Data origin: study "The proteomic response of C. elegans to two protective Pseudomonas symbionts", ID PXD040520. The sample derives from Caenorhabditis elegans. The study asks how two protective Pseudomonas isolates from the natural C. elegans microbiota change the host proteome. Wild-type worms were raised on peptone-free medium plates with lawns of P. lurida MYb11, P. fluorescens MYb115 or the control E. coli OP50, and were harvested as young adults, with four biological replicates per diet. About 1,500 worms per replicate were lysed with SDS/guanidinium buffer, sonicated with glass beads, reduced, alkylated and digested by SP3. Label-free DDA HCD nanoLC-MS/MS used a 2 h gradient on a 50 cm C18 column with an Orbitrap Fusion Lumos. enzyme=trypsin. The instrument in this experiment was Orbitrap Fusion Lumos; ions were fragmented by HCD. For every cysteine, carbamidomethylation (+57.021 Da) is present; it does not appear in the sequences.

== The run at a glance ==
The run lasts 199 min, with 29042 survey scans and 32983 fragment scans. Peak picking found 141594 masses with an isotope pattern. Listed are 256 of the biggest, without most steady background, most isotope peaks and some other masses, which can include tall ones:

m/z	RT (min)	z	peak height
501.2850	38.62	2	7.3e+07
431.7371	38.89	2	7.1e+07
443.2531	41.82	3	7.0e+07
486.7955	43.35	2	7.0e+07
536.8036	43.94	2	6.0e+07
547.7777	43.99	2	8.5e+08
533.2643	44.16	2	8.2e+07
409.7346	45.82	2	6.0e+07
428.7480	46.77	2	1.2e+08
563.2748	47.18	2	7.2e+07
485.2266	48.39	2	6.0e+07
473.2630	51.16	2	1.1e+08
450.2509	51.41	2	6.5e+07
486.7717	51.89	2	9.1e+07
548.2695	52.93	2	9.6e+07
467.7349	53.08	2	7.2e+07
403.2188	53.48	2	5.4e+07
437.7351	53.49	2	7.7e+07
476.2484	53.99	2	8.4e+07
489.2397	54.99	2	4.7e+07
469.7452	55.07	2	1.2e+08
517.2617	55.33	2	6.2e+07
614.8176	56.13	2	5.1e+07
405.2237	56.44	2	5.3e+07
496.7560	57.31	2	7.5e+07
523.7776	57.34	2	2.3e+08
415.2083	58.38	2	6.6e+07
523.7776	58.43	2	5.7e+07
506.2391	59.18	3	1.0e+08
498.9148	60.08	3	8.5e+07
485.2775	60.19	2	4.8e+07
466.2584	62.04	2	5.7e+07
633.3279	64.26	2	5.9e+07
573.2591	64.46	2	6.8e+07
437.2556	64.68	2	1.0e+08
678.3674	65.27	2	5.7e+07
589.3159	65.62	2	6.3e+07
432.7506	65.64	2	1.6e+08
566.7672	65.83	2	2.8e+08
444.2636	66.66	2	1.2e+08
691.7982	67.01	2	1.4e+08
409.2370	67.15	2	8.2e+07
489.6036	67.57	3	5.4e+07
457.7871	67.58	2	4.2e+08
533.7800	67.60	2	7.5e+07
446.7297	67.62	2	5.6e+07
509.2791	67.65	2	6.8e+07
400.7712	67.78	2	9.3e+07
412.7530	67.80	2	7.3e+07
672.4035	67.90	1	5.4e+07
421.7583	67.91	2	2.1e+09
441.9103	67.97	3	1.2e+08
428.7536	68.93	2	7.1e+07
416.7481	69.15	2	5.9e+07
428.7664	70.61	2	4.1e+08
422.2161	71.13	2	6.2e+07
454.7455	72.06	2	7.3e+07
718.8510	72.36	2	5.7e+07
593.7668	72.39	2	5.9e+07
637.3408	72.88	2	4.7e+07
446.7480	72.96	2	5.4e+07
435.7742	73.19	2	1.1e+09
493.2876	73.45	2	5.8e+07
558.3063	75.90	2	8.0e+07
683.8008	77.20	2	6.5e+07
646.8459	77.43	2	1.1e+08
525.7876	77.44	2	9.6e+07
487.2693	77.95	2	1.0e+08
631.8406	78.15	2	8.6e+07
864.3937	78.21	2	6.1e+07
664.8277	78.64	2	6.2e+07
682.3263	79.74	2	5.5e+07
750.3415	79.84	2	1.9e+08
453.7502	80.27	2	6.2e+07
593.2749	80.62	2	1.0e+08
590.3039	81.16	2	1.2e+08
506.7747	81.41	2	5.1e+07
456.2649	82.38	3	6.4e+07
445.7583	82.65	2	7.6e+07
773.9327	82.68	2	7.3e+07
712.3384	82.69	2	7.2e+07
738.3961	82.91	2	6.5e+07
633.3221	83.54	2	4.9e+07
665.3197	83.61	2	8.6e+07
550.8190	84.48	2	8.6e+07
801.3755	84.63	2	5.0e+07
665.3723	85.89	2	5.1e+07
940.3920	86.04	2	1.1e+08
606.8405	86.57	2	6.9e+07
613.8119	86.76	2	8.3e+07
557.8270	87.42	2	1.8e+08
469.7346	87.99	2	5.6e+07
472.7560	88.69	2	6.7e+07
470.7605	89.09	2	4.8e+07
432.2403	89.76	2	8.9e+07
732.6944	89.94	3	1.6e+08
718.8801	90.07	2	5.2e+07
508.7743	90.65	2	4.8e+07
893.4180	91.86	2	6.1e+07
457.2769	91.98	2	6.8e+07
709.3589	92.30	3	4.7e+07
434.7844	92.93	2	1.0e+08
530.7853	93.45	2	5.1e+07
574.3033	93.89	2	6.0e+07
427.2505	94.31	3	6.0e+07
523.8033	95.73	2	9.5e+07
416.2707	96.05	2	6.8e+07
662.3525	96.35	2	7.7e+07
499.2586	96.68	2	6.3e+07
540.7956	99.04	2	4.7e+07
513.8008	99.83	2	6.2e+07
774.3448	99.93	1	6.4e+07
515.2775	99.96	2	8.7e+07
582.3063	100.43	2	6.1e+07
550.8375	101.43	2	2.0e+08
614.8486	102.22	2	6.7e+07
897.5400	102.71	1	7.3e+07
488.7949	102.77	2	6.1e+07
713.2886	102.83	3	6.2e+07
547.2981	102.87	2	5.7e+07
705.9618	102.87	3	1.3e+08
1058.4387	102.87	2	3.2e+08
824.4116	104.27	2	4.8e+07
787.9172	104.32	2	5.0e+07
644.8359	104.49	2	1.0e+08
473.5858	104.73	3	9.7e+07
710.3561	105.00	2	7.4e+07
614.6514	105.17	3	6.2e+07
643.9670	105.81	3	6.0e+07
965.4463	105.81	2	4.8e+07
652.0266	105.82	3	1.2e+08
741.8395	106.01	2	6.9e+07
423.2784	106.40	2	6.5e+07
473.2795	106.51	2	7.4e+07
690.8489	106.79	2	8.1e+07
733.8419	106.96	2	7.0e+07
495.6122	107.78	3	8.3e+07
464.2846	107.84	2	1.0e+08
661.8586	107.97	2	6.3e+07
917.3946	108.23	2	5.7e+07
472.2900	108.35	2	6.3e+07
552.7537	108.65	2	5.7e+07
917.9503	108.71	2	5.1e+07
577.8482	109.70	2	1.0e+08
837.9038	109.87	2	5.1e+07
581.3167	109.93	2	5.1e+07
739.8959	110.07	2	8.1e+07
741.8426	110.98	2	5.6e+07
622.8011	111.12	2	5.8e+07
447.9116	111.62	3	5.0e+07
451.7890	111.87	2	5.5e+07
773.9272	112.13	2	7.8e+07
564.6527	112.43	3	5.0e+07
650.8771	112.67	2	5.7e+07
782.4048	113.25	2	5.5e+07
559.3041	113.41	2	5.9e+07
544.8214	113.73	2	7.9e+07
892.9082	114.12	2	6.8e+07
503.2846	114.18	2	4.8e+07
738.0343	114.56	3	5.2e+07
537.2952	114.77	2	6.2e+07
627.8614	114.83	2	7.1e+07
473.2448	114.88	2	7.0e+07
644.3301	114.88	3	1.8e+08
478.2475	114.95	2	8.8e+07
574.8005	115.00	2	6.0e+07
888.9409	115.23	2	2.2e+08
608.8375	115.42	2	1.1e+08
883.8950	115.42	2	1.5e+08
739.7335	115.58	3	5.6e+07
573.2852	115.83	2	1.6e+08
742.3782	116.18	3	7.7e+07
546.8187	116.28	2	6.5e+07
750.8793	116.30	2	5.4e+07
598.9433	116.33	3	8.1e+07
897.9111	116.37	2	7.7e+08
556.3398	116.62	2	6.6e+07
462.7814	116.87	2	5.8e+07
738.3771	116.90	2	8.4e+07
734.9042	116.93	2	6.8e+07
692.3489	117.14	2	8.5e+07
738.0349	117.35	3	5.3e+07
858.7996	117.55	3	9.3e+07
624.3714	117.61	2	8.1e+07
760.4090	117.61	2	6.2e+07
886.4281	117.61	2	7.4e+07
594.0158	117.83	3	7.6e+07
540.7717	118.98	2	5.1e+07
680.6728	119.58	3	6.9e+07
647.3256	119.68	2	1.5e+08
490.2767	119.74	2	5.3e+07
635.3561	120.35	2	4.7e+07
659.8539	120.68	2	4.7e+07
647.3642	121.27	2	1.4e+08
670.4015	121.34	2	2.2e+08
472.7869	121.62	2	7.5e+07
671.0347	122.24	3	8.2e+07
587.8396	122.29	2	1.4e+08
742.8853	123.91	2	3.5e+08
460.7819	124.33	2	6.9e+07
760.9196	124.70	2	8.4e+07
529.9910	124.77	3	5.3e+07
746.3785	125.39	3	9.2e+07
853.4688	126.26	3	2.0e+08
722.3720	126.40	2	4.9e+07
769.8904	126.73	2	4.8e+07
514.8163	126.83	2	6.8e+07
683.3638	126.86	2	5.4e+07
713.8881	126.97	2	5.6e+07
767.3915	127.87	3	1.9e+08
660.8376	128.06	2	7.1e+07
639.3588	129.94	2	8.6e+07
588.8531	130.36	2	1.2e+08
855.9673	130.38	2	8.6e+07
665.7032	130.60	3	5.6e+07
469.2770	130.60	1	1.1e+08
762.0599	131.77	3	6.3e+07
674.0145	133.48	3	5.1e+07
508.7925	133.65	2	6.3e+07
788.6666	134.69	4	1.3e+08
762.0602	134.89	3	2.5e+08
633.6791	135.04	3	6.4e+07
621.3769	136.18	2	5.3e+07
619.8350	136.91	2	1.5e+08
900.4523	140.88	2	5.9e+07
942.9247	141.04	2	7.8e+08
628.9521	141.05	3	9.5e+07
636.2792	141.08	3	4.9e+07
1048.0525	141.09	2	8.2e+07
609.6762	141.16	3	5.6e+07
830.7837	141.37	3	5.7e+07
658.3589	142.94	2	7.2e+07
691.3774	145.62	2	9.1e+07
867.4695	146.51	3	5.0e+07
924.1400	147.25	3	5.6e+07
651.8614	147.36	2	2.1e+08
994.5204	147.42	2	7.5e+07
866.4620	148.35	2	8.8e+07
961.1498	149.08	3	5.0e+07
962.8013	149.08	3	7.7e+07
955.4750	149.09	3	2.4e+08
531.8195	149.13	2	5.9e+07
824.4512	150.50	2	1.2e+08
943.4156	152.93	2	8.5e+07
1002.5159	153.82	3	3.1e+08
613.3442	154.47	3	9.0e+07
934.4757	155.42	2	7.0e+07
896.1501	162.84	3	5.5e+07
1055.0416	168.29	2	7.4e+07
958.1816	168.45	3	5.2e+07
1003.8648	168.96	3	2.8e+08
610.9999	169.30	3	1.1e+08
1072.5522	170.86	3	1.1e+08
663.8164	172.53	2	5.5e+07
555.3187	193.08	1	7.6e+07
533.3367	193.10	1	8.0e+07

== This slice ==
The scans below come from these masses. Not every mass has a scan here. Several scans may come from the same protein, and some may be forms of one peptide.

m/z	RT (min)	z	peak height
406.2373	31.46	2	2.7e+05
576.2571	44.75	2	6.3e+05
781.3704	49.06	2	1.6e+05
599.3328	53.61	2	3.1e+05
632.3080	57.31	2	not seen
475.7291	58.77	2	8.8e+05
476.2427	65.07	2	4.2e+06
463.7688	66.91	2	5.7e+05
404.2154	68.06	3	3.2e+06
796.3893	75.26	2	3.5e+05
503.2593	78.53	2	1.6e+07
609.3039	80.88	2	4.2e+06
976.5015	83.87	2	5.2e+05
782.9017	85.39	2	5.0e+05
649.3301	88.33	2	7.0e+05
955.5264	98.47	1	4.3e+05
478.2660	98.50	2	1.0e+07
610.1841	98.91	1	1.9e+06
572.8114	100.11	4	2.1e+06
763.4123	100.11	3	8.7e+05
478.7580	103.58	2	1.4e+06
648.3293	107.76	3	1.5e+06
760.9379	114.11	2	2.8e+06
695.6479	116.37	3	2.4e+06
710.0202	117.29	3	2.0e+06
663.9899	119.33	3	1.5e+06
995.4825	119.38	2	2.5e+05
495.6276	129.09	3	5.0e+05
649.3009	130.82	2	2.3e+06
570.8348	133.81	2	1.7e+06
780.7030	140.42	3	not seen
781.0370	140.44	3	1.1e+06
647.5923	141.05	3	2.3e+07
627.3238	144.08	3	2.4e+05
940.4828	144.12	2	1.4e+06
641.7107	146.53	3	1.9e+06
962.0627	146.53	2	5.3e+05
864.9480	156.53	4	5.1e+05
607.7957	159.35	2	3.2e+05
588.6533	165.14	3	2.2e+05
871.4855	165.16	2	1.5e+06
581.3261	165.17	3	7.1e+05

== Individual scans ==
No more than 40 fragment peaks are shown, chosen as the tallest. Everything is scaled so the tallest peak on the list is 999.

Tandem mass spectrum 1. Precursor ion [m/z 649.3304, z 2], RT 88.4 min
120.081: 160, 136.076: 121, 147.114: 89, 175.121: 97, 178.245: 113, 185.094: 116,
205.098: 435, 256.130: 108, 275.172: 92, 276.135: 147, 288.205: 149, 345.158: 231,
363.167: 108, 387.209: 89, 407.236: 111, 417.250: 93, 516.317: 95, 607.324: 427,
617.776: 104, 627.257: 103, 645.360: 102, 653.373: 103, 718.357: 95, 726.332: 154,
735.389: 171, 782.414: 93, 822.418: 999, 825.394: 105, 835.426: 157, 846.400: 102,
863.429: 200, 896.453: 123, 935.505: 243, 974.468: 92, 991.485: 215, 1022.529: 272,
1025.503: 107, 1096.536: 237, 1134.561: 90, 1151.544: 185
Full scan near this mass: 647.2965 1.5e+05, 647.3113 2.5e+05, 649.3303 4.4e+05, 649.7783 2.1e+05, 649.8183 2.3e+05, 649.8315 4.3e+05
Interpretation: FGASISQGGAFGAK
Confidence: secure
Fragment assignments:
120.081: immonium F
147.114: y(1)
205.098: b(2)
275.172: y(3)
276.135: b(3)
345.158: b(4)-H2O
363.167: b(4)
607.324: y(7)
718.357: y(8)-NH3
735.389: y(8)
822.418: y(9)
935.505: y(10)
1022.529: y(11)
1151.544: b(13)
Likely interfering peptide: TTAENEFVM[Oxidation]LK (2+), giving y(3) 407.236, y(5) 653.373, y(6) 782.414, y(7) 896.453, y(8) 1025.503, y(9) 1096.536

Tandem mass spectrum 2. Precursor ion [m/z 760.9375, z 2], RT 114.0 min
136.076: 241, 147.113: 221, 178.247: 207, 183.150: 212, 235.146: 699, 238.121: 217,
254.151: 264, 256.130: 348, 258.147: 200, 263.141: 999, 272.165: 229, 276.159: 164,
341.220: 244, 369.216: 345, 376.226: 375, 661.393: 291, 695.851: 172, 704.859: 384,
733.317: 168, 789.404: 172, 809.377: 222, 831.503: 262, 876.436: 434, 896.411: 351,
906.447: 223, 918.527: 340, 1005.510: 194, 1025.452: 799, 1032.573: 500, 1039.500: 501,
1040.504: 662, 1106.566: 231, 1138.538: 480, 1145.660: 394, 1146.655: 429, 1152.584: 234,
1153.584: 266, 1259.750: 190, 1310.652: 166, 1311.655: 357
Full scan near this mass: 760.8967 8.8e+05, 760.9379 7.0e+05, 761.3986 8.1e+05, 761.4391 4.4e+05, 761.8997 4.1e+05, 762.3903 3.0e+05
Interpretation: VYILNSAVSSQIVK
Confidence: secure
Fragment assignments:
136.076: immonium Y
147.113: y(1)
235.146: a(2)
258.147: internal-SAV
263.141: b(2)
341.220: internal-ILN
376.226: b(3)
661.393: y(6)
831.503: y(8)
918.527: y(9)
1032.573: y(10)
1145.660: y(11)
1146.655: y(11) 13C
Likely interfering peptide: LPGTIYSAAEEIEK (2+), giving y(2) 276.159, b(4) 369.216, y(7) 789.404, y(8) 876.436, y(9) 1039.500, y(10) 1152.584, y(12) 1310.652

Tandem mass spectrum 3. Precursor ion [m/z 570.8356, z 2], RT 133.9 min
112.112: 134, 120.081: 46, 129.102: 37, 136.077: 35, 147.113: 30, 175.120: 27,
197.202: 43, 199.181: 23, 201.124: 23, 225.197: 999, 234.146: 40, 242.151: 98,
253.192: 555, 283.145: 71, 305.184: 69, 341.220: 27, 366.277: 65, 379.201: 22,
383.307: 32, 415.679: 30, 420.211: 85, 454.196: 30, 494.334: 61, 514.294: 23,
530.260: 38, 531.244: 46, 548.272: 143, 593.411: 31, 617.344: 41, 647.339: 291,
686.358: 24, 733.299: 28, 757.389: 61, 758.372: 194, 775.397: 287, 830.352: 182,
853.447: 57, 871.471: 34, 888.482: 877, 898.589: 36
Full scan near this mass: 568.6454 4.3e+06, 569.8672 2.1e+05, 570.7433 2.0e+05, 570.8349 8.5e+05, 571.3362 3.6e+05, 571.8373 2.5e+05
Interpretation: unidentified

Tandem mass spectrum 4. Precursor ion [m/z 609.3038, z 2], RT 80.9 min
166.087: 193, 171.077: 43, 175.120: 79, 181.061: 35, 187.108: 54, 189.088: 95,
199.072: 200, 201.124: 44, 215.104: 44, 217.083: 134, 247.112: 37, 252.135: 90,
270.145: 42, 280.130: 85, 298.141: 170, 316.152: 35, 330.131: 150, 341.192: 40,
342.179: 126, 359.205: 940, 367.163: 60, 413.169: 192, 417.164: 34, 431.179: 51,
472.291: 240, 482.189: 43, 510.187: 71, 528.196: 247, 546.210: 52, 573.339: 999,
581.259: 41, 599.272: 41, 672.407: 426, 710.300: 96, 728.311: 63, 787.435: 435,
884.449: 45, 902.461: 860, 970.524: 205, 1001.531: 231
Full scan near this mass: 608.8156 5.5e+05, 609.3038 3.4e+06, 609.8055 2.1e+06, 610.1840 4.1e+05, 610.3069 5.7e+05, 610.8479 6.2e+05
Interpretation: ESVDDVTIPSR
Confidence: secure
Fragment assignments:
175.120: y(1)
187.108: internal-SV
189.088: a(2)
199.072: b(2)-H2O
201.124: internal-VT
215.104: internal-VD
217.083: b(2)
298.141: b(3)-H2O
316.152: b(3)
330.131: internal-VDD
341.192: y(3)-H2O
342.179: y(3)-NH3
359.205: y(3)
413.169: b(4)-H2O
417.164: internal-SVDD
431.179: b(4)
472.291: y(4)
528.196: b(5)-H2O
546.210: b(5)
573.339: y(5)
672.407: y(6)
728.311: b(7)-H2O
787.435: y(7)
884.449: y(8)-H2O
902.461: y(8)
1001.531: y(9)

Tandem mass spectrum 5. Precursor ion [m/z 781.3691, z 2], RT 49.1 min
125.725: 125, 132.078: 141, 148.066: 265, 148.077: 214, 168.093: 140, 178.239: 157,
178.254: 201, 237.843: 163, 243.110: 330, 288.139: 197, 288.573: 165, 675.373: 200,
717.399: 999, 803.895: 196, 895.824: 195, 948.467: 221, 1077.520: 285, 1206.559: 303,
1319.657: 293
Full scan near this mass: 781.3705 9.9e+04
Interpretation: NQLEESGEQTEAVK
Confidence: probable
Fragment assignments:
243.110: b(2)
675.373: y(6)
948.467: y(9)
1077.520: y(10)
1206.559: y(11)
1319.657: y(12)

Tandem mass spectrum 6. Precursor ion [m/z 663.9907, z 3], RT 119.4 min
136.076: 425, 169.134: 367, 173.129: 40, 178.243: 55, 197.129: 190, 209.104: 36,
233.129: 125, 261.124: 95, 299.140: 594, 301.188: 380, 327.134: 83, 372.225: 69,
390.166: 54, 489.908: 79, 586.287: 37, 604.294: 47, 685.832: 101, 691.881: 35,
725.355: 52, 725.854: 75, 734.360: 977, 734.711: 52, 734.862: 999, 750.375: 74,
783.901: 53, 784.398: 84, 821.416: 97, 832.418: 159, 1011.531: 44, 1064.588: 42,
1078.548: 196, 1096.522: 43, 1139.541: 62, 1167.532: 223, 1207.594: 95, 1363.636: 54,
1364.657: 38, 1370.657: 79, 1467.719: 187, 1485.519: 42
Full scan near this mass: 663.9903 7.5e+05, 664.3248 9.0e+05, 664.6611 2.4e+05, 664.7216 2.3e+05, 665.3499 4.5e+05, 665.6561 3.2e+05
Interpretation: YYPVPYESGLAGEGLAPGK + a sodium ion in place of a proton (+21.982 Da) (site open)
Confidence: probable
Fragment assignments:
136.076: immonium Y
169.134: internal-PV-CO
197.129: internal-PV
233.129: internal-YP-CO
261.124: internal-YP
299.140: a(2)
301.188: y(3)
327.134: b(2)
372.225: y(4)
390.166: internal-PYE
586.287: internal-PVPYE
604.294: y(13)++
685.832: y(14)++
725.355: y(15)-H2O++
725.854: y(15)-NH3++
734.360: y(15)++
734.862: y(15)++ 13C
750.375: y(8)
783.901: y(16)++
784.398: y(16)++ 13C
821.416: y(9)
832.418: y(17)++
1078.548: y(12)
1207.594: y(13)
1370.657: y(14)
1467.719: y(15)

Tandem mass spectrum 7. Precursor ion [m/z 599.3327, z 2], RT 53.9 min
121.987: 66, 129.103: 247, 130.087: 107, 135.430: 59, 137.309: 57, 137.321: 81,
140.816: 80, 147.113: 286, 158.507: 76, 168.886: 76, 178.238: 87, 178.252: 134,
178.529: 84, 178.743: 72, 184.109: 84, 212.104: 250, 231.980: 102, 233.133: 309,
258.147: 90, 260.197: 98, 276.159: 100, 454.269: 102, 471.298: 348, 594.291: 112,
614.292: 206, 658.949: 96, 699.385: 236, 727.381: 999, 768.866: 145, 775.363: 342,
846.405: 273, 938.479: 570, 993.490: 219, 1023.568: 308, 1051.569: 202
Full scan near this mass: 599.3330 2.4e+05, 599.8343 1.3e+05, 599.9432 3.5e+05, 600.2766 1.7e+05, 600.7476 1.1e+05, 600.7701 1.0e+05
Interpretation: REEQALPNIK
Confidence: probable
Fragment assignments:
129.103: y(1)-H2O
130.087: y(1)-NH3
147.113: y(1)
184.109: internal-PN-CO
212.104: internal-PN
260.197: y(2)
454.269: y(4)-NH3
471.298: y(4)
614.292: b(5)
699.385: a(6)
727.381: b(6)
938.479: b(8)
1023.568: y(9)-H2O
1051.569: b(9)

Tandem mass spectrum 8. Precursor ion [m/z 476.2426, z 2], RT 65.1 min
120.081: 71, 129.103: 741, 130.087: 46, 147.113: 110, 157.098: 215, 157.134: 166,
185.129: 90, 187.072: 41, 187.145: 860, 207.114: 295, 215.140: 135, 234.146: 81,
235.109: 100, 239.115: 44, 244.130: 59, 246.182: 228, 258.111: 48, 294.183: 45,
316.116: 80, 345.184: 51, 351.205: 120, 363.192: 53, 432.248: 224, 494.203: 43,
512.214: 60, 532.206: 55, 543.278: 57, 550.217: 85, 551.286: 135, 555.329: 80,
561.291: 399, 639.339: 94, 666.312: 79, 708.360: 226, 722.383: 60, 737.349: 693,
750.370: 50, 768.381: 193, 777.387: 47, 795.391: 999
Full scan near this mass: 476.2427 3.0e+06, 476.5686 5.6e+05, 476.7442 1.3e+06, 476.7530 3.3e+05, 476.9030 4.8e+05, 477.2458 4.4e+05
Interpretation: TIADAEGFK
Confidence: probable
Fragment assignments:
120.081: immonium F
129.103: y(1)-H2O
130.087: y(1)-NH3
147.113: y(1)
187.145: a(2)
215.140: b(2)
258.111: internal-ADA
294.183: y(2)
316.116: internal-DAE
351.205: y(3)
551.286: y(5)
666.312: y(6)
737.349: y(7)
Likely interfering peptide: GVSFEGEVK (2+), giving b(2) 157.098, b(3) 244.130, y(2) 246.182, y(4) 432.248, y(5) 561.291, y(6) 708.360, y(7) 795.391

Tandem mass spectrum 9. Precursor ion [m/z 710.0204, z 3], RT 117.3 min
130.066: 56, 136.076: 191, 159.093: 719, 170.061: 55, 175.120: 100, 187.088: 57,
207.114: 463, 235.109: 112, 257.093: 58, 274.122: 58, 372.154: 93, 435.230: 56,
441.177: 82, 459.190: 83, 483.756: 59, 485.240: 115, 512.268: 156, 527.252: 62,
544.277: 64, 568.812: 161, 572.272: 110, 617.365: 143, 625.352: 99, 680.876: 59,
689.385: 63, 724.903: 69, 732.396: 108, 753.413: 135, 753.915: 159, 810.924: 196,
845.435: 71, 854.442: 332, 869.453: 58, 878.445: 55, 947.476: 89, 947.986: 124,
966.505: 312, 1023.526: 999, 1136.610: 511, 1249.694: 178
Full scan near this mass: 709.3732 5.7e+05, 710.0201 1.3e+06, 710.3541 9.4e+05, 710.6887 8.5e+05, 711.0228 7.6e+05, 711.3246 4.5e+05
Interpretation: AYWSN[Deamidated]GAQIIGPHDTEIVR
Confidence: secure
Fragment assignments:
136.076: immonium Y
159.093: immonium W
175.120: y(1)
207.114: a(2)
235.109: b(2)
274.122: internal-WS
372.154: internal-N[Deamidated]GAQ
435.230: y(7)++
483.756: y(8)++
512.268: y(9)++
568.812: y(10)++
617.365: y(5)
625.352: y(11)++
689.385: y(12)++
724.903: y(13)++
732.396: y(6)
753.413: y(14)++
753.915: y(14)++ 13C
810.924: y(15)++
845.435: y(16)-H2O++
854.442: y(16)++
869.453: y(7)
947.476: y(17)++
947.986: y(17)++ 13C
966.505: y(8)
1023.526: y(9)
1136.610: y(10)
1249.694: y(11)

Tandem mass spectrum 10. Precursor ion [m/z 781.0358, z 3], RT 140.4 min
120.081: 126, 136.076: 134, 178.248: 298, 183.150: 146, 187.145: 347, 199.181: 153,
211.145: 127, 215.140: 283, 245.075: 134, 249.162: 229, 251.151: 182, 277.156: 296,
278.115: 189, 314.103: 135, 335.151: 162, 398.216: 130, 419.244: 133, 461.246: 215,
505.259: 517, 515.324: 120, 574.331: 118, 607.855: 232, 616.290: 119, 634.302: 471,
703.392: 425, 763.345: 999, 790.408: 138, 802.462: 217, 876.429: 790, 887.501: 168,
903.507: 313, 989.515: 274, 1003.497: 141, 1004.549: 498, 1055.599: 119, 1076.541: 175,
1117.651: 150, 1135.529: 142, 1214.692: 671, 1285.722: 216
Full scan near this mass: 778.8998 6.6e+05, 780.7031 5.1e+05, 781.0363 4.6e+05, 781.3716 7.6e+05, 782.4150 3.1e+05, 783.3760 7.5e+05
Interpretation: TIVM[Oxidation]IDTTEDESLIEEGLCR with an M+1 precursor
Confidence: secure
Fragment assignments:
187.145: a(2)
215.140: b(2)
335.151: y(2)
461.246: b(4)
505.259: y(4)
574.331: b(5)
616.290: y(5)-H2O
634.302: y(5)
763.345: y(6)
790.408: b(7)
876.429: y(7)
989.515: y(8)
1076.541: y(9)
1135.529: b(10)

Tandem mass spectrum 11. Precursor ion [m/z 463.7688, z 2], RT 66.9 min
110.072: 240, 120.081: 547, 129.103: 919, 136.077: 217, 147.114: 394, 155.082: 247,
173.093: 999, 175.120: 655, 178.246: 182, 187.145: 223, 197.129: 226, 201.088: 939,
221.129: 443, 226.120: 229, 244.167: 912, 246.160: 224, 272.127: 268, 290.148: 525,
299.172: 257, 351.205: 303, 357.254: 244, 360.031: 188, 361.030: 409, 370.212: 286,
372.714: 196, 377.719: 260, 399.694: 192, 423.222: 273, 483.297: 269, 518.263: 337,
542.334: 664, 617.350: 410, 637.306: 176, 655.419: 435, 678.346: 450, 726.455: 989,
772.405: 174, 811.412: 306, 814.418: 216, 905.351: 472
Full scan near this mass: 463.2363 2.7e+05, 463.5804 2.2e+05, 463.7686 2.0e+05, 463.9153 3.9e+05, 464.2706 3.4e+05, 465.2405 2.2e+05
Interpretation: AEALGQLPK
Confidence: secure
Fragment assignments:
129.103: y(1)-H2O
147.114: y(1)
173.093: a(2)
201.088: b(2)
244.167: y(2)
272.127: b(3)
299.172: internal-LGQ
357.254: y(3)
370.212: internal-ALGQ
542.334: y(5)
655.419: y(6)
726.455: y(7)

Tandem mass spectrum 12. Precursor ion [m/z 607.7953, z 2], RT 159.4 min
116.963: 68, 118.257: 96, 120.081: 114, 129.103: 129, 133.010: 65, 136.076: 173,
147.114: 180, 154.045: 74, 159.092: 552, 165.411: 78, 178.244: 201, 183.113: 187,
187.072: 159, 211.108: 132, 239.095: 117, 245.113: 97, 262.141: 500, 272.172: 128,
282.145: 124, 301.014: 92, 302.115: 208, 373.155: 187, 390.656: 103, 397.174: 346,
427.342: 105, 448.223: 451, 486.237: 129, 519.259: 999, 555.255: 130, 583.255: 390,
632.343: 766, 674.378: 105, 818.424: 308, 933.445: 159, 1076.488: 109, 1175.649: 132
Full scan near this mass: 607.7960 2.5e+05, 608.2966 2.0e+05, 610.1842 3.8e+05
Interpretation: [Gln->pyro-Glu]-QVADWLAWDK
Confidence: secure
Fragment assignments:
129.103: y(1)-H2O
147.114: y(1)
159.092: immonium W
183.113: a(2)
187.072: internal-AD
211.108: b(2)
245.113: y(2)-NH3
262.141: y(2)
282.145: b(3)
302.115: internal-DW
373.155: internal-ADW
397.174: b(4)
448.223: y(3)
486.237: internal-ADWL
519.259: y(4)
555.255: a(5)
583.255: b(5)
632.343: y(5)
818.424: y(6)
933.445: y(7)

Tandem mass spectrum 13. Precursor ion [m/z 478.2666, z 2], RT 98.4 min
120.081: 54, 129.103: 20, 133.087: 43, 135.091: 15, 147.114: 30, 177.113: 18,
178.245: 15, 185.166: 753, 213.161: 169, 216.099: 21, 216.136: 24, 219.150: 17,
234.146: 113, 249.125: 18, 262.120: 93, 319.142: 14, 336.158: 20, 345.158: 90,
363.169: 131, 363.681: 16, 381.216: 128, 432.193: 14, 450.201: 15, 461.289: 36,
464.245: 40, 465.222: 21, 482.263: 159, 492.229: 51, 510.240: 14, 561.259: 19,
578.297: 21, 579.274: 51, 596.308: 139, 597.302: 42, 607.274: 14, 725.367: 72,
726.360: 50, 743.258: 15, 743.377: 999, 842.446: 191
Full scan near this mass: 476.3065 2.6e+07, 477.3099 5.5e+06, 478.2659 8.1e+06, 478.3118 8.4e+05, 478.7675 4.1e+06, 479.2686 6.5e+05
Interpretation: LVFNTFSK
Confidence: secure
Fragment assignments:
120.081: immonium F
129.103: y(1)-H2O
147.114: y(1)
185.166: a(2)
213.161: b(2)
216.099: internal-NT
216.136: y(2)-H2O
234.146: y(2)
249.125: internal-TF
262.120: internal-FN
336.158: internal-TFS
345.158: internal-FNT-H2O
363.169: internal-FNT
363.681: y(6)-NH3++
381.216: y(3)
450.201: internal-NTFS
482.263: y(4)
510.240: internal-FNTF
578.297: y(5)-H2O
596.308: y(5)
725.367: y(6)-H2O
743.377: y(6)
842.446: y(7)

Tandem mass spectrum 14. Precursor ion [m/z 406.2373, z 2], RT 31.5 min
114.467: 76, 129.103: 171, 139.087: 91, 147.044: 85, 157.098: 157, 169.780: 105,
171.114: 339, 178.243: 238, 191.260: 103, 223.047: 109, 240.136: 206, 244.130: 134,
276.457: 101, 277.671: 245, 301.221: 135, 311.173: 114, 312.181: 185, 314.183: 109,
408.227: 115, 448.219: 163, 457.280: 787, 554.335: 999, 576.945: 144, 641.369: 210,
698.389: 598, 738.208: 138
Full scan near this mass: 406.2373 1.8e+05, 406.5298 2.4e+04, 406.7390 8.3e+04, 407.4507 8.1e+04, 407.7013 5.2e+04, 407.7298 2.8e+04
Interpretation: LGSPPAAAK
Confidence: secure
Fragment assignments:
129.103: y(1)-H2O
171.114: b(2)
240.136: b(3)-H2O
277.671: y(6)++
311.173: internal-PAAA
312.181: y(7)-H2O++
408.227: internal-PPAAA
457.280: y(5)
554.335: y(6)
641.369: y(7)
698.389: y(8)

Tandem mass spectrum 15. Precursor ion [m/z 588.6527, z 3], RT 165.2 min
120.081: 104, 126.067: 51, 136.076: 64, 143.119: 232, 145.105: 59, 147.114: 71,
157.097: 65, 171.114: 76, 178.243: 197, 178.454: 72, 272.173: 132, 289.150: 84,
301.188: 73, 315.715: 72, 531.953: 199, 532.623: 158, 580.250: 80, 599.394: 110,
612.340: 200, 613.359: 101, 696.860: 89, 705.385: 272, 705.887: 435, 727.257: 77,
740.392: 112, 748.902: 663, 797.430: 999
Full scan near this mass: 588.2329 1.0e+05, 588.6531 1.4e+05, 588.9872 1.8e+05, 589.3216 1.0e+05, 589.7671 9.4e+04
Interpretation: AVPSWFINVETLIPR and a sodium ion in place of a proton (+21.982 Da), position not fixed by the fragments
Confidence: uncertain
Fragment assignments:
120.081: immonium F
143.119: a(2)
171.114: b(2)
272.173: y(2)
531.953: y(13)+++
599.394: y(5)
612.340: y(10)++
705.385: y(11)++
705.887: y(11)++ 13C
740.392: y(12)-NH3++
748.902: y(12)++
797.430: y(13)++

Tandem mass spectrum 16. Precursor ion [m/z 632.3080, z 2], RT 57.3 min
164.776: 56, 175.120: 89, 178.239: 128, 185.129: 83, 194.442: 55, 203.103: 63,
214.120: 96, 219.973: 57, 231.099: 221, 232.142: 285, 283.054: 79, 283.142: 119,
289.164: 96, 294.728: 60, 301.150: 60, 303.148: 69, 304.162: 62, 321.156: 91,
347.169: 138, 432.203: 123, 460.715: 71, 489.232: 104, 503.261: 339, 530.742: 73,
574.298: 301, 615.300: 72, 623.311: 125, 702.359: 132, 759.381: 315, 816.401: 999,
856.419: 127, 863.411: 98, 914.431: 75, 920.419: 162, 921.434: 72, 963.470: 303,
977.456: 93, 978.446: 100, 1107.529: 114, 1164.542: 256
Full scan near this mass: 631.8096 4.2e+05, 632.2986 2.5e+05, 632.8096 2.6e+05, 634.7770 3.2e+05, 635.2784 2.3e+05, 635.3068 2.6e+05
Interpretation: VGGSFGGQAGVDGR
Confidence: secure
Fragment assignments:
175.120: y(1)
214.120: b(3)
232.142: y(2)
283.142: b(4)-H2O
301.150: b(4)
347.169: y(3)
503.261: y(5)
574.298: y(6)
623.311: precursor-H2O++
702.359: y(7)
759.381: y(8)
816.401: y(9)
963.470: y(10)
1107.529: y(12)
1164.542: y(13)

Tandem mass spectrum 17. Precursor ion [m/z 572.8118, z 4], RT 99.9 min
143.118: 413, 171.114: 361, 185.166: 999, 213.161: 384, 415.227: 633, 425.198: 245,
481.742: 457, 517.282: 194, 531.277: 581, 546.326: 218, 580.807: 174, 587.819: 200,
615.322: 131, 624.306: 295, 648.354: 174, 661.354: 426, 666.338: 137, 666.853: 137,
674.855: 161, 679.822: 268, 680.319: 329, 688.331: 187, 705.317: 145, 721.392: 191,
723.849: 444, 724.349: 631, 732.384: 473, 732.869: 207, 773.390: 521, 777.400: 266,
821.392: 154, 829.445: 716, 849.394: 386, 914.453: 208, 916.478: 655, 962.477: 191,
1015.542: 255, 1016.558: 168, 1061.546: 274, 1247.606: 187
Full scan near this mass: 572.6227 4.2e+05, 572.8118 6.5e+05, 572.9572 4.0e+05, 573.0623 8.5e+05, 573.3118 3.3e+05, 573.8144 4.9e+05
Interpretation: LVSTDTAHVHIVVSPADSQLAK
Confidence: probable
Fragment assignments:
185.166: a(2)
213.161: b(2)
415.227: y(8)++
531.277: b(10)++
546.326: y(5)
587.819: b(11)++
661.354: y(6)
721.392: b(14)-H2O++
732.384: y(7)
829.445: y(8)
916.478: y(9)
1015.542: y(10)
1061.546: b(10)

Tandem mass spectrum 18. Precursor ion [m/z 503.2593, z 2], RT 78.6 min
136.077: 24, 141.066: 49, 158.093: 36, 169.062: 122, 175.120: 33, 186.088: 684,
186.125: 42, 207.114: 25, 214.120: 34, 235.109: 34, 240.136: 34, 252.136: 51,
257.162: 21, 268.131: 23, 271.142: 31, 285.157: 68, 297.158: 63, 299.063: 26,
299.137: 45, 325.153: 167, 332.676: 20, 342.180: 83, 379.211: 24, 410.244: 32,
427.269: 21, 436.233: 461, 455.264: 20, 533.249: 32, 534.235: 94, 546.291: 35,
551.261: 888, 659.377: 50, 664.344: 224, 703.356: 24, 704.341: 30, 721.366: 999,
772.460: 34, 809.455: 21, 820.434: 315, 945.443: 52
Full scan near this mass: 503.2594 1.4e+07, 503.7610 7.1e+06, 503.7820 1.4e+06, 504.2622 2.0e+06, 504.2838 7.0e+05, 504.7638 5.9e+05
Interpretation: NGVAIGFDGR
Confidence: probable
Fragment assignments:
158.093: y(1)-NH3
175.120: y(1)
271.142: b(3)
325.153: b(4)-NH3
332.676: y(6)++
342.180: b(4)
427.269: a(5)
455.264: b(5)
533.249: y(5)-H2O
534.235: y(5)-NH3
551.261: y(5)
664.344: y(6)

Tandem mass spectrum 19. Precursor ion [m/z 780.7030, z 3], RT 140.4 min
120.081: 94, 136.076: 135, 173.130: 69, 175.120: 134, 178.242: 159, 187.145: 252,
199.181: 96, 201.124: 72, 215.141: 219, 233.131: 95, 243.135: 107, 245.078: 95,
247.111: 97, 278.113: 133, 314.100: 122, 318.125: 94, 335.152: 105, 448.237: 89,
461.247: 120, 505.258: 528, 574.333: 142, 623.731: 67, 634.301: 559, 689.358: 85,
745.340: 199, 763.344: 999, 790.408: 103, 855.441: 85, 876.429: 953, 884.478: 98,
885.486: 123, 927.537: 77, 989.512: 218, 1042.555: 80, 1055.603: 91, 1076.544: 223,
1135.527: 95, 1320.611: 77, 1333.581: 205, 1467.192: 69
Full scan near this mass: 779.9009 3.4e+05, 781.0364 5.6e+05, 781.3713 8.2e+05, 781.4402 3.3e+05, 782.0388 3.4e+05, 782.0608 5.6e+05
Interpretation: TIVM[Oxidation]IDTTEDESLIEEGLCR
Confidence: secure
Fragment assignments:
173.130: internal-SL-CO
175.120: y(1)
187.145: a(2)
201.124: internal-SL
215.141: b(2)
243.135: internal-IE
245.078: internal-ED
247.111: internal-VM[Oxidation]
318.125: y(2)-NH3
335.152: y(2)
448.237: y(3)
461.247: b(4)
505.258: y(4)
574.333: b(5)
634.301: y(5)
689.358: b(6)
745.340: y(6)-H2O
763.344: y(6)
790.408: b(7)
876.429: y(7)
989.512: y(8)
1076.544: y(9)
1135.527: b(10)
1320.611: y(11)
1333.581: b(12)-H2O

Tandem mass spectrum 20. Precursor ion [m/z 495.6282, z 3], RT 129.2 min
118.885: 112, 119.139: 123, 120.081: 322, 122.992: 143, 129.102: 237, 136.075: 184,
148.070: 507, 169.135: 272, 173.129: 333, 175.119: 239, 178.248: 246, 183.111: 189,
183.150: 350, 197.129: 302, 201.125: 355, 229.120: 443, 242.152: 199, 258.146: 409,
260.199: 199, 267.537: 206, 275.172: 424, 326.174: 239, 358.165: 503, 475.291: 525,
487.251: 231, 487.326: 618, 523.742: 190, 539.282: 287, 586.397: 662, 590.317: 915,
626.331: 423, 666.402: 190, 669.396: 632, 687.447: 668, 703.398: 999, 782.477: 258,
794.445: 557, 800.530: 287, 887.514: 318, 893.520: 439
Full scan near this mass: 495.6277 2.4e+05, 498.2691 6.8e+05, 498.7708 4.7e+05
Interpretation: IKDLQALLDSIQK
Confidence: secure
Fragment assignments:
129.102: y(1)-H2O
258.146: y(2)-NH3
275.172: y(2)
475.291: y(4)
590.317: y(5)
669.396: b(6)
703.398: y(6)
782.477: b(7)
887.514: y(8)

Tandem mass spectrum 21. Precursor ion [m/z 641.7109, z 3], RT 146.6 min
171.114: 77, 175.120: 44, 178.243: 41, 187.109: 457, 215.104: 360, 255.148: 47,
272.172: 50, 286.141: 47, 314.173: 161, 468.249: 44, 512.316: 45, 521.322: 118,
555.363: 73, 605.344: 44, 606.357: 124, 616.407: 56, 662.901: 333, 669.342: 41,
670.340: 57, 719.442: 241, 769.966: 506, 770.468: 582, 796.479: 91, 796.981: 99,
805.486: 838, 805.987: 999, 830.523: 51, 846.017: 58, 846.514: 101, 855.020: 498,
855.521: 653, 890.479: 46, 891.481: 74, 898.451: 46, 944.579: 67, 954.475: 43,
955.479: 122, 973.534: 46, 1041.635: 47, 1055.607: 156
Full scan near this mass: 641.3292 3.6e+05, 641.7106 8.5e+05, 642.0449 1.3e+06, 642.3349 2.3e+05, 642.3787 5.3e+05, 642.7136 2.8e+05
Interpretation: DVVATLLRPQQFGLIPR
Confidence: secure
Fragment assignments:
171.114: internal-VA
175.120: y(1)
187.109: a(2)
215.104: b(2)
255.148: y(2)-NH3
272.172: y(2)
314.173: b(3)
468.249: b(5)-H2O
555.363: y(5)
606.357: y(10)++
662.901: y(11)++
719.442: y(12)++
769.966: y(13)++
770.468: y(13)++ 13C
796.479: y(14)-H2O++
796.981: y(14)-H2O++ 13C
805.486: y(14)++
805.987: y(14)++ 13C
846.017: y(15)-H2O++
846.514: y(15)-NH3++
855.020: y(15)++
855.521: y(15)++ 13C
1055.607: y(9)

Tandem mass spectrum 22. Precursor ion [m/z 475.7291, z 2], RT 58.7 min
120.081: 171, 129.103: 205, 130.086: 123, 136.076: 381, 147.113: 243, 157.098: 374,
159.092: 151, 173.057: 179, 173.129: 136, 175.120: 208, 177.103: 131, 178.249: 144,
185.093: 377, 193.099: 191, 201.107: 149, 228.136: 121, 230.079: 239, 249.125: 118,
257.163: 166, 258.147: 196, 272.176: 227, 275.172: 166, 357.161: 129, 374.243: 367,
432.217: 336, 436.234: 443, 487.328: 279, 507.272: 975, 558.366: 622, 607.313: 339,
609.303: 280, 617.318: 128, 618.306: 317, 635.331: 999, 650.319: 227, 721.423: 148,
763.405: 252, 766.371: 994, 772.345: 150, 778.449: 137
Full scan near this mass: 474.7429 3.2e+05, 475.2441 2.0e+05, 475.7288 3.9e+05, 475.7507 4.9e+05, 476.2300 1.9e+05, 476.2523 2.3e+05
Interpretation: SPMQAGFGR
Confidence: secure
Fragment assignments:
120.081: immonium F
157.098: a(2)
175.120: y(1)
185.093: b(2)
357.161: internal-PMQ
432.217: y(8)++
436.234: y(4)
507.272: y(5)
618.306: y(6)-NH3
635.331: y(6)
766.371: y(7)

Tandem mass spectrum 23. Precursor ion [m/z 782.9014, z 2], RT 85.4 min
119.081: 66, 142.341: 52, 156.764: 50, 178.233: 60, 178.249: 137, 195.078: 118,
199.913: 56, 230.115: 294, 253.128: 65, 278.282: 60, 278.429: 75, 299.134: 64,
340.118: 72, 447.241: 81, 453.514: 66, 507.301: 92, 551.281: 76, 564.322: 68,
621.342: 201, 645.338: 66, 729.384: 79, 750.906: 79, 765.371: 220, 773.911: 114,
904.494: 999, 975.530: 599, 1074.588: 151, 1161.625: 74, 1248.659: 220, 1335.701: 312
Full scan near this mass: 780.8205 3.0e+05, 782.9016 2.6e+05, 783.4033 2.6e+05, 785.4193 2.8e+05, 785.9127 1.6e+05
Interpretation: TQSSSVAPSVGGGFGVK
Confidence: secure
Fragment assignments:
230.115: b(2)
299.134: b(3)-H2O
507.301: y(5)
564.322: y(6)
621.342: y(7)
773.911: precursor-H2O++
904.494: y(10)
975.530: y(11)
1074.588: y(12)
1161.625: y(13)
1248.659: y(14)
1335.701: y(15)

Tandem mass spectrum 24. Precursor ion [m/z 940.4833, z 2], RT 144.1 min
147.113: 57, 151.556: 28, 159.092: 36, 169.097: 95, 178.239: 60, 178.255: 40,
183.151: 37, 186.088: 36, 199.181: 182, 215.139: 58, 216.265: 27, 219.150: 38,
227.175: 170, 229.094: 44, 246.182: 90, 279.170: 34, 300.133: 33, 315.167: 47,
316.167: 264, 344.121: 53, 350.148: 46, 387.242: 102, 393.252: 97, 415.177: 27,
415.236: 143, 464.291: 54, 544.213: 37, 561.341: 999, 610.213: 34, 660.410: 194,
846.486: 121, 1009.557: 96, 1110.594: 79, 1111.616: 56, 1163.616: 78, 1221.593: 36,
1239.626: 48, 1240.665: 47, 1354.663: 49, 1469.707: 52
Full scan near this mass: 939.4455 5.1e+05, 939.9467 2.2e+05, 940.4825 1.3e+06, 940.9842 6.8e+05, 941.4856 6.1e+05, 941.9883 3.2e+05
Interpretation: LLANNDETYWVPAFVK
Confidence: secure
Fragment assignments:
147.113: y(1)
159.092: immonium W
169.097: internal-PA
186.088: internal-AN
199.181: a(2)
227.175: b(2)
229.094: internal-NN
246.182: y(2)
300.133: internal-ANN
316.167: internal-PAF
344.121: internal-NND
350.148: internal-YW
393.252: y(3)
415.236: internal-VPAF
464.291: y(4)
561.341: y(5)
660.410: y(6)
846.486: y(7)
1009.557: y(8)
1110.594: y(9)
1239.626: y(10)
1354.663: y(11)
1469.707: b(13)-H2O

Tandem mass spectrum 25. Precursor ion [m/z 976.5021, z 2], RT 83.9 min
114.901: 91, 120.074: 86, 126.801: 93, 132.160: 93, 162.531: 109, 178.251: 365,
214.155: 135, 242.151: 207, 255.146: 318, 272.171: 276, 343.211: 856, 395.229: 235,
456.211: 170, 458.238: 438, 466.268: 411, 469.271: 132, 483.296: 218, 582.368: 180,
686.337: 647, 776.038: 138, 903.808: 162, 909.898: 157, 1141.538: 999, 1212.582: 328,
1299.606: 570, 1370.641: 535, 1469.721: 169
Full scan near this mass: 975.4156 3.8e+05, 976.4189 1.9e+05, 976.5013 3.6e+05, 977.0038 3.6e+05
Interpretation: QIVAAVASAPETQPEESPK
Confidence: probable
Fragment assignments:
214.155: a(2)
242.151: b(2)
395.229: b(4)-NH3
456.211: internal-PETQ
466.268: b(5)-NH3
483.296: b(5)
582.368: b(6)
686.337: y(6)
1141.538: y(10)
1212.582: y(11)
1299.606: y(12)
1370.641: y(13)
1469.721: y(14)

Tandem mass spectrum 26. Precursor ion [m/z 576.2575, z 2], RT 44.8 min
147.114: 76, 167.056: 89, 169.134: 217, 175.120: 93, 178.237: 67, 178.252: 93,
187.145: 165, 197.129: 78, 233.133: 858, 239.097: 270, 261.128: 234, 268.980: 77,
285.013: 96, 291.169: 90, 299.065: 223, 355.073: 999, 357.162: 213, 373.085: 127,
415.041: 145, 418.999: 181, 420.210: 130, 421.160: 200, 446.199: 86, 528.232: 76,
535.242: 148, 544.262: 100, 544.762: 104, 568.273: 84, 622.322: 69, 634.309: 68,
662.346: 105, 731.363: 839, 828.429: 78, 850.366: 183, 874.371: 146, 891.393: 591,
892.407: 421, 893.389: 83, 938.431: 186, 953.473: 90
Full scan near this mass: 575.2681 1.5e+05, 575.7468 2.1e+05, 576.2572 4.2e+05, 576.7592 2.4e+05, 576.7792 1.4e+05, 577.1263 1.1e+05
Interpretation: M[Oxidation]ICPVDESGK
Confidence: secure
Fragment assignments:
147.114: y(1)
197.129: b(2)-CH4SO
233.133: a(2)
261.128: b(2)
291.169: y(3)
357.162: b(3)-CH4SO
420.210: y(4)
421.160: b(3)
446.199: y(8)++
528.232: internal-PVDES
535.242: y(5)
544.262: precursor-CH4SO++
544.762: precursor-CH4SO++ 13C
634.309: y(6)
731.363: y(7)
874.371: y(8)-NH3
891.393: y(8)

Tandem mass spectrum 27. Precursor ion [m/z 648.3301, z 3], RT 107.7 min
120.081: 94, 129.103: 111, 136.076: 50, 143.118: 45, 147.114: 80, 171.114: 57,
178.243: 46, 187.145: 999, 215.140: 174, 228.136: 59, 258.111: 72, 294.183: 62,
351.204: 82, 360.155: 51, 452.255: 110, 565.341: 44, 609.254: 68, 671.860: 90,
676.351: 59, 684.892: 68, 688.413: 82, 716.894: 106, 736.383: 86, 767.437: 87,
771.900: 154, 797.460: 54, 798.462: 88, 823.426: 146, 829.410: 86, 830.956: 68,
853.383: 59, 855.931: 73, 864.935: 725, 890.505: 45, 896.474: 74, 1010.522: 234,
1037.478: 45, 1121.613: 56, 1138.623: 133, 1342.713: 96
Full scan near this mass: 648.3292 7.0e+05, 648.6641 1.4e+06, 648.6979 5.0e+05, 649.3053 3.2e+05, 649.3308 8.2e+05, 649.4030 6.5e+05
Compared with scan 8, this peptide measures about 991.50 Da heavier. Recurring here: that scan's b(2), y(1), y(2) and y(3).
Interpretation: TIADAEGFKNETTLTGFK
Confidence: secure
Fragment assignments:
120.081: immonium F
129.103: y(1)-H2O
147.114: y(1)
187.145: a(2)
215.140: b(2)
258.111: internal-ADA
294.183: y(2)
351.204: y(3)
452.255: y(4)
565.341: y(5)
671.860: y(12)++
736.383: y(13)++
767.437: y(7)
771.900: y(14)++
829.410: y(15)++
855.931: y(16)-H2O++
864.935: y(16)++
896.474: y(8)
1010.522: y(9)
1138.623: y(10)
1342.713: y(12)

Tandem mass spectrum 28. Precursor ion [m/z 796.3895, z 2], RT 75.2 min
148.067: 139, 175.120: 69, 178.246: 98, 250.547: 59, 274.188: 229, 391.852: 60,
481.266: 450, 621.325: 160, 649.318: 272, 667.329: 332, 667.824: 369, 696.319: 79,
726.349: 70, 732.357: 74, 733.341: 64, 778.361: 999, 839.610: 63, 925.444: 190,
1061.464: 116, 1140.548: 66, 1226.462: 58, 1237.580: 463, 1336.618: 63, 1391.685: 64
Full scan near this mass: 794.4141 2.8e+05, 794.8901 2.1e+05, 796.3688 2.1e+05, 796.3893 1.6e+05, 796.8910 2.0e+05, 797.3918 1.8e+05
Interpretation: SLGPPSQAQSYSDVR
Confidence: secure
Fragment assignments:
175.120: y(1)
274.188: y(2)
649.318: b(7)-H2O
667.329: b(7)
667.824: y(12)++
696.319: y(13)++
726.349: y(6)
925.444: y(8)
1140.548: y(10)
1237.580: y(11)
1391.685: y(13)

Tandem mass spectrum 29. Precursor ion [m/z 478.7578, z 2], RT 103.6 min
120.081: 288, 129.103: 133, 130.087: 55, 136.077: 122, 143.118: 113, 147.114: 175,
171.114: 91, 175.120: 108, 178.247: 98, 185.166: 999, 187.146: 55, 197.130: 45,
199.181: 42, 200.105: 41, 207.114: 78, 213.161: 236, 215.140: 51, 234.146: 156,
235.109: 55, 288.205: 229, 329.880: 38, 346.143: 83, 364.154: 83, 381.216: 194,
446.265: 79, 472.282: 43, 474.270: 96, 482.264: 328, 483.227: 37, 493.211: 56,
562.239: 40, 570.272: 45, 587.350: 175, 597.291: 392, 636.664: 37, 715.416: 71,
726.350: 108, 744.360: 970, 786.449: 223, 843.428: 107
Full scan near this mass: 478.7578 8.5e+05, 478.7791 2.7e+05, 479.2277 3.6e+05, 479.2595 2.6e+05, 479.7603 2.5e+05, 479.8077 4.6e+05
Relative to scan 13, the neutral mass is about 0.98 Da heavier. Recurring here: scan 13's b(2), y(1), y(2), y(3) and y(4). Moved by the same mass: scan 13's y(5) to 597.291, y(6) to 744.360, y(7) to 843.428.
Interpretation: LVFN[Deamidated]TFSK
Confidence: secure
Fragment assignments:
120.081: immonium F
129.103: y(1)-H2O
130.087: y(1)-NH3
147.114: y(1)
185.166: a(2)
207.114: internal-FS-CO
213.161: b(2)
234.146: y(2)
235.109: internal-FS
346.143: internal-FN[Deamidated]T-H2O
364.154: internal-FN[Deamidated]T
381.216: y(3)
482.264: y(4)
597.291: y(5)
726.350: y(6)-H2O
744.360: y(6)
843.428: y(7)

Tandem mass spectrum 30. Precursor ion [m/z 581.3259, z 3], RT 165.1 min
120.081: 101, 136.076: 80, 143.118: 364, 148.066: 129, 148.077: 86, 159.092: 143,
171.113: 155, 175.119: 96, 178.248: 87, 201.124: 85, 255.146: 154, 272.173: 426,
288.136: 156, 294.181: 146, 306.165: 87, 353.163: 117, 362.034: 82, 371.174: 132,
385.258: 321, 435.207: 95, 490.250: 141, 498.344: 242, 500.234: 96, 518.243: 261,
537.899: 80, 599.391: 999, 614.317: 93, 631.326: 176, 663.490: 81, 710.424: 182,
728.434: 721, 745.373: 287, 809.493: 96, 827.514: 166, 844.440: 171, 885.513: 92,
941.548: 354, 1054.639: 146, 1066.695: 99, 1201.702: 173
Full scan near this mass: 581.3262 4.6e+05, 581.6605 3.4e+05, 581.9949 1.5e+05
Interpretation: AVPSWFINVETLIPR
Confidence: secure
Fragment assignments:
120.081: immonium F
143.118: a(2)
159.092: immonium W
171.113: b(2)
175.119: y(1)
255.146: y(2)-NH3
272.173: y(2)
353.163: internal-PSW-H2O
371.174: internal-PSW
385.258: y(3)
498.344: y(4)
518.243: internal-PSWF
599.391: y(5)
631.326: internal-PSWFI
710.424: y(6)-H2O
728.434: y(6)
745.373: internal-PSWFIN
809.493: y(7)-H2O
941.548: y(8)
1054.639: y(9)
1201.702: y(10)

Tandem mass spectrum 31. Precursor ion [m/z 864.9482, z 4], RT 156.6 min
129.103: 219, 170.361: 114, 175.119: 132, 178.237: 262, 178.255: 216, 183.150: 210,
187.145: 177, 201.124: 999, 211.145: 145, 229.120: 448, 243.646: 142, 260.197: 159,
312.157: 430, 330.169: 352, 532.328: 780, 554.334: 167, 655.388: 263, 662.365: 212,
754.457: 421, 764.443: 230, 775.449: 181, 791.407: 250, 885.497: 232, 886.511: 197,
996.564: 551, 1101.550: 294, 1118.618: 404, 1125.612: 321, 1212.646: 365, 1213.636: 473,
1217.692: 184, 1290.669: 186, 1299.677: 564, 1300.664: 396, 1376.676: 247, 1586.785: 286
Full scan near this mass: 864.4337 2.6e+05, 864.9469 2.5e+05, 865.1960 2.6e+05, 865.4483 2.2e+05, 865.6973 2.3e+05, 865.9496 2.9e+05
Interpretation: DLTIGYDNSKPDNKPVLPLSTSSEMVTFFLK
Confidence: probable
Fragment assignments:
129.103: y(1)-H2O
201.124: a(2)
229.120: b(2)
260.197: y(2)
312.157: b(3)-H2O
330.169: b(3)
554.334: y(4)
655.388: y(5)
754.457: y(6)
885.497: y(7)
1101.550: y(9)
1376.676: y(12)
1586.785: y(14)

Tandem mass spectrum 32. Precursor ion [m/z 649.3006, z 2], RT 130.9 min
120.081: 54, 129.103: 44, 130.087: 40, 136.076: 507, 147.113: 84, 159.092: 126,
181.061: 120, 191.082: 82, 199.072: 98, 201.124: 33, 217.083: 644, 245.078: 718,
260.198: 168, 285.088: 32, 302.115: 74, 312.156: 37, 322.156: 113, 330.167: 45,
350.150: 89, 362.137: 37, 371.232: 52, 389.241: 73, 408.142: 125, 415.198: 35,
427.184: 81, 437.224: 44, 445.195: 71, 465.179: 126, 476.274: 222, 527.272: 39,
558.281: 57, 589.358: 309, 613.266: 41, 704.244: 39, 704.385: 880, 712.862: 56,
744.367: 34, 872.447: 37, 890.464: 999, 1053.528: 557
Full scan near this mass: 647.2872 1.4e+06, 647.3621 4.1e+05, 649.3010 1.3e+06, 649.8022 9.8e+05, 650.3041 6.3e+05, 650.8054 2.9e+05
Interpretation: DEYWDLSELK
Confidence: secure
Fragment assignments:
129.103: y(1)-H2O
130.087: y(1)-NH3
136.076: immonium Y
147.113: y(1)
159.092: immonium W
201.124: internal-LS
217.083: a(2)
245.078: b(2)
260.198: y(2)
302.115: internal-WD
312.156: internal-LSE-H2O
322.156: internal-YW-CO
330.167: internal-LSE
350.150: internal-YW
371.232: y(3)-H2O
389.241: y(3)
408.142: b(3)
415.198: internal-WDL
437.224: y(7)-NH3++
445.195: internal-DLSE
465.179: internal-YWD
476.274: y(4)
527.272: y(8)++
589.358: y(5)
704.385: y(6)
872.447: y(7)-H2O
890.464: y(7)
1053.528: y(8)

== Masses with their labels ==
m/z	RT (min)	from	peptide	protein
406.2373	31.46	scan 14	LGSPPAAAK	iars-1
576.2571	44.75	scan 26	M[Oxidation]ICPVDESGK	iars-1
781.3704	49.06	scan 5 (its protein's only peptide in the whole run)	NQLEESGEQTEAVK	myo-5 (rests on one peptide)
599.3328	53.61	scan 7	REEQALPNIK	ddx-19
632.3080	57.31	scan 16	VGGSFGGQAGVDGR	ddx-19
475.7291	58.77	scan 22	SPMQAGFGR	pgm-2
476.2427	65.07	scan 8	TIADAEGFK	pgm-2
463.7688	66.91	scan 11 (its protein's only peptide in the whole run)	AEALGQLPK	pfd-2 (rests on one peptide)
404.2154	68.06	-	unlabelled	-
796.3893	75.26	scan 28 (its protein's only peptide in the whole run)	SLGPPSQAQSYSDVR	pxl-1 (rests on one peptide)
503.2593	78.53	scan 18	NGVAIGFDGR	pgm-2
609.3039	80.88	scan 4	ESVDDVTIPSR	iars-1
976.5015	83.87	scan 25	QIVAAVASAPETQPEESPK	lec-2
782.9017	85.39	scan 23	TQSSSVAPSVGGGFGVK	ddx-19
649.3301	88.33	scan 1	FGASISQGGAFGAK	ddx-19
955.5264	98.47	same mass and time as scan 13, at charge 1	LVFNTFSK	lec-2
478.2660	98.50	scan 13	LVFNTFSK	lec-2
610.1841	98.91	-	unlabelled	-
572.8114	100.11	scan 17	LVSTDTAHVHIVVSPADSQLAK	iars-1
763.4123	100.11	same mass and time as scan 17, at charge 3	LVSTDTAHVHIVVSPADSQLAK	iars-1
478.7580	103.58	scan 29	LVFN[Deamidated]TFSK	lec-2
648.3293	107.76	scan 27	TIADAEGFKNETTLTGFK	pgm-2
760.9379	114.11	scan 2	VYILNSAVSSQIVK	pgm-2
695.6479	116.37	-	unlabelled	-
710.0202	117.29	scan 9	AYWSN[Deamidated]GAQIIGPHDTEIVR	pgm-2
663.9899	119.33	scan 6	YYPVPYESGLAGEGLAPGK with a sodium ion in place of a proton (+21.982 Da); the site is not settled	lec-2
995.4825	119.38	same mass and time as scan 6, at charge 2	YYPVPYESGLAGEGLAPGK, carrying a sodium ion in place of a proton (+21.982 Da) at an undetermined site	lec-2
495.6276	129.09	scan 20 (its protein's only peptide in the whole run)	IKDLQALLDSIQK	CUB domain-containing protein (O76672) (rests on one peptide)
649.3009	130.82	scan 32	DEYWDLSELK	pgm-2
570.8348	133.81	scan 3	unlabelled	-
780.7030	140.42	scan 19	TIVM[Oxidation]IDTTEDESLIEEGLCR	iars-1
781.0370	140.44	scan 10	TIVM[Oxidation]IDTTEDESLIEEGLCR with an M+1 precursor	iars-1
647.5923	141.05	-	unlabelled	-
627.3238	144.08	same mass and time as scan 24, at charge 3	LLANNDETYWVPAFVK	iars-1
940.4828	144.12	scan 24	LLANNDETYWVPAFVK	iars-1
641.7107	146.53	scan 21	DVVATLLRPQQFGLIPR	pgm-2
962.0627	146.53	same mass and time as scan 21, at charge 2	DVVATLLRPQQFGLIPR	pgm-2
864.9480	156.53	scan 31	DLTIGYDNSKPDNKPVLPLSTSSEMVTFFLK	pgm-2
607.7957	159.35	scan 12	[Gln->pyro-Glu]-QVADWLAWDK	pgm-2
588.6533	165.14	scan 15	AVPSWFINVETLIPR + a sodium ion in place of a proton (+21.982 Da) (site open) (only a guess)	iars-1, if the peptide is right
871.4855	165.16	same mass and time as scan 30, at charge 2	AVPSWFINVETLIPR	iars-1
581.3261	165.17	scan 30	AVPSWFINVETLIPR	iars-1

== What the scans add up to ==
- Scans 1, 7, 16 and 23: 4 peptides of RNA helicase (ddx-19, Q22308). These scans cover residues 75-88, 177-207 and 830-839 of its 1022 residues.
- Scans 2, 8, 9, 12, 18, 21, 22, 27, 31 and 32: 10 peptides of Phosphoglucomutase-2 (pgm-2, O45934). These scans cover residues 11-20, 57-65, 91-100, 162-180, 190-199, 358-389, 502-532 and 578-594 of its 595 residues.
- Scans 4, 10, 14, 17, 19, 24, 26 and 30: 7 peptides of Isoleucine--tRNA ligase, cytoplasmic (iars-1, Q21926). These scans cover residues 349-358, 412-442, 502-512, 961-980, 995-1016 and 1035-1043 of its 1141 residues. Scan 15 may belong here too.
- Scans 6, 13, 25 and 29: 3 peptides of 32 kDa GBP (lec-2, Q20684). These scans cover residues 942-960, 1034-1041 and 1112-1130 of its 1245 residues.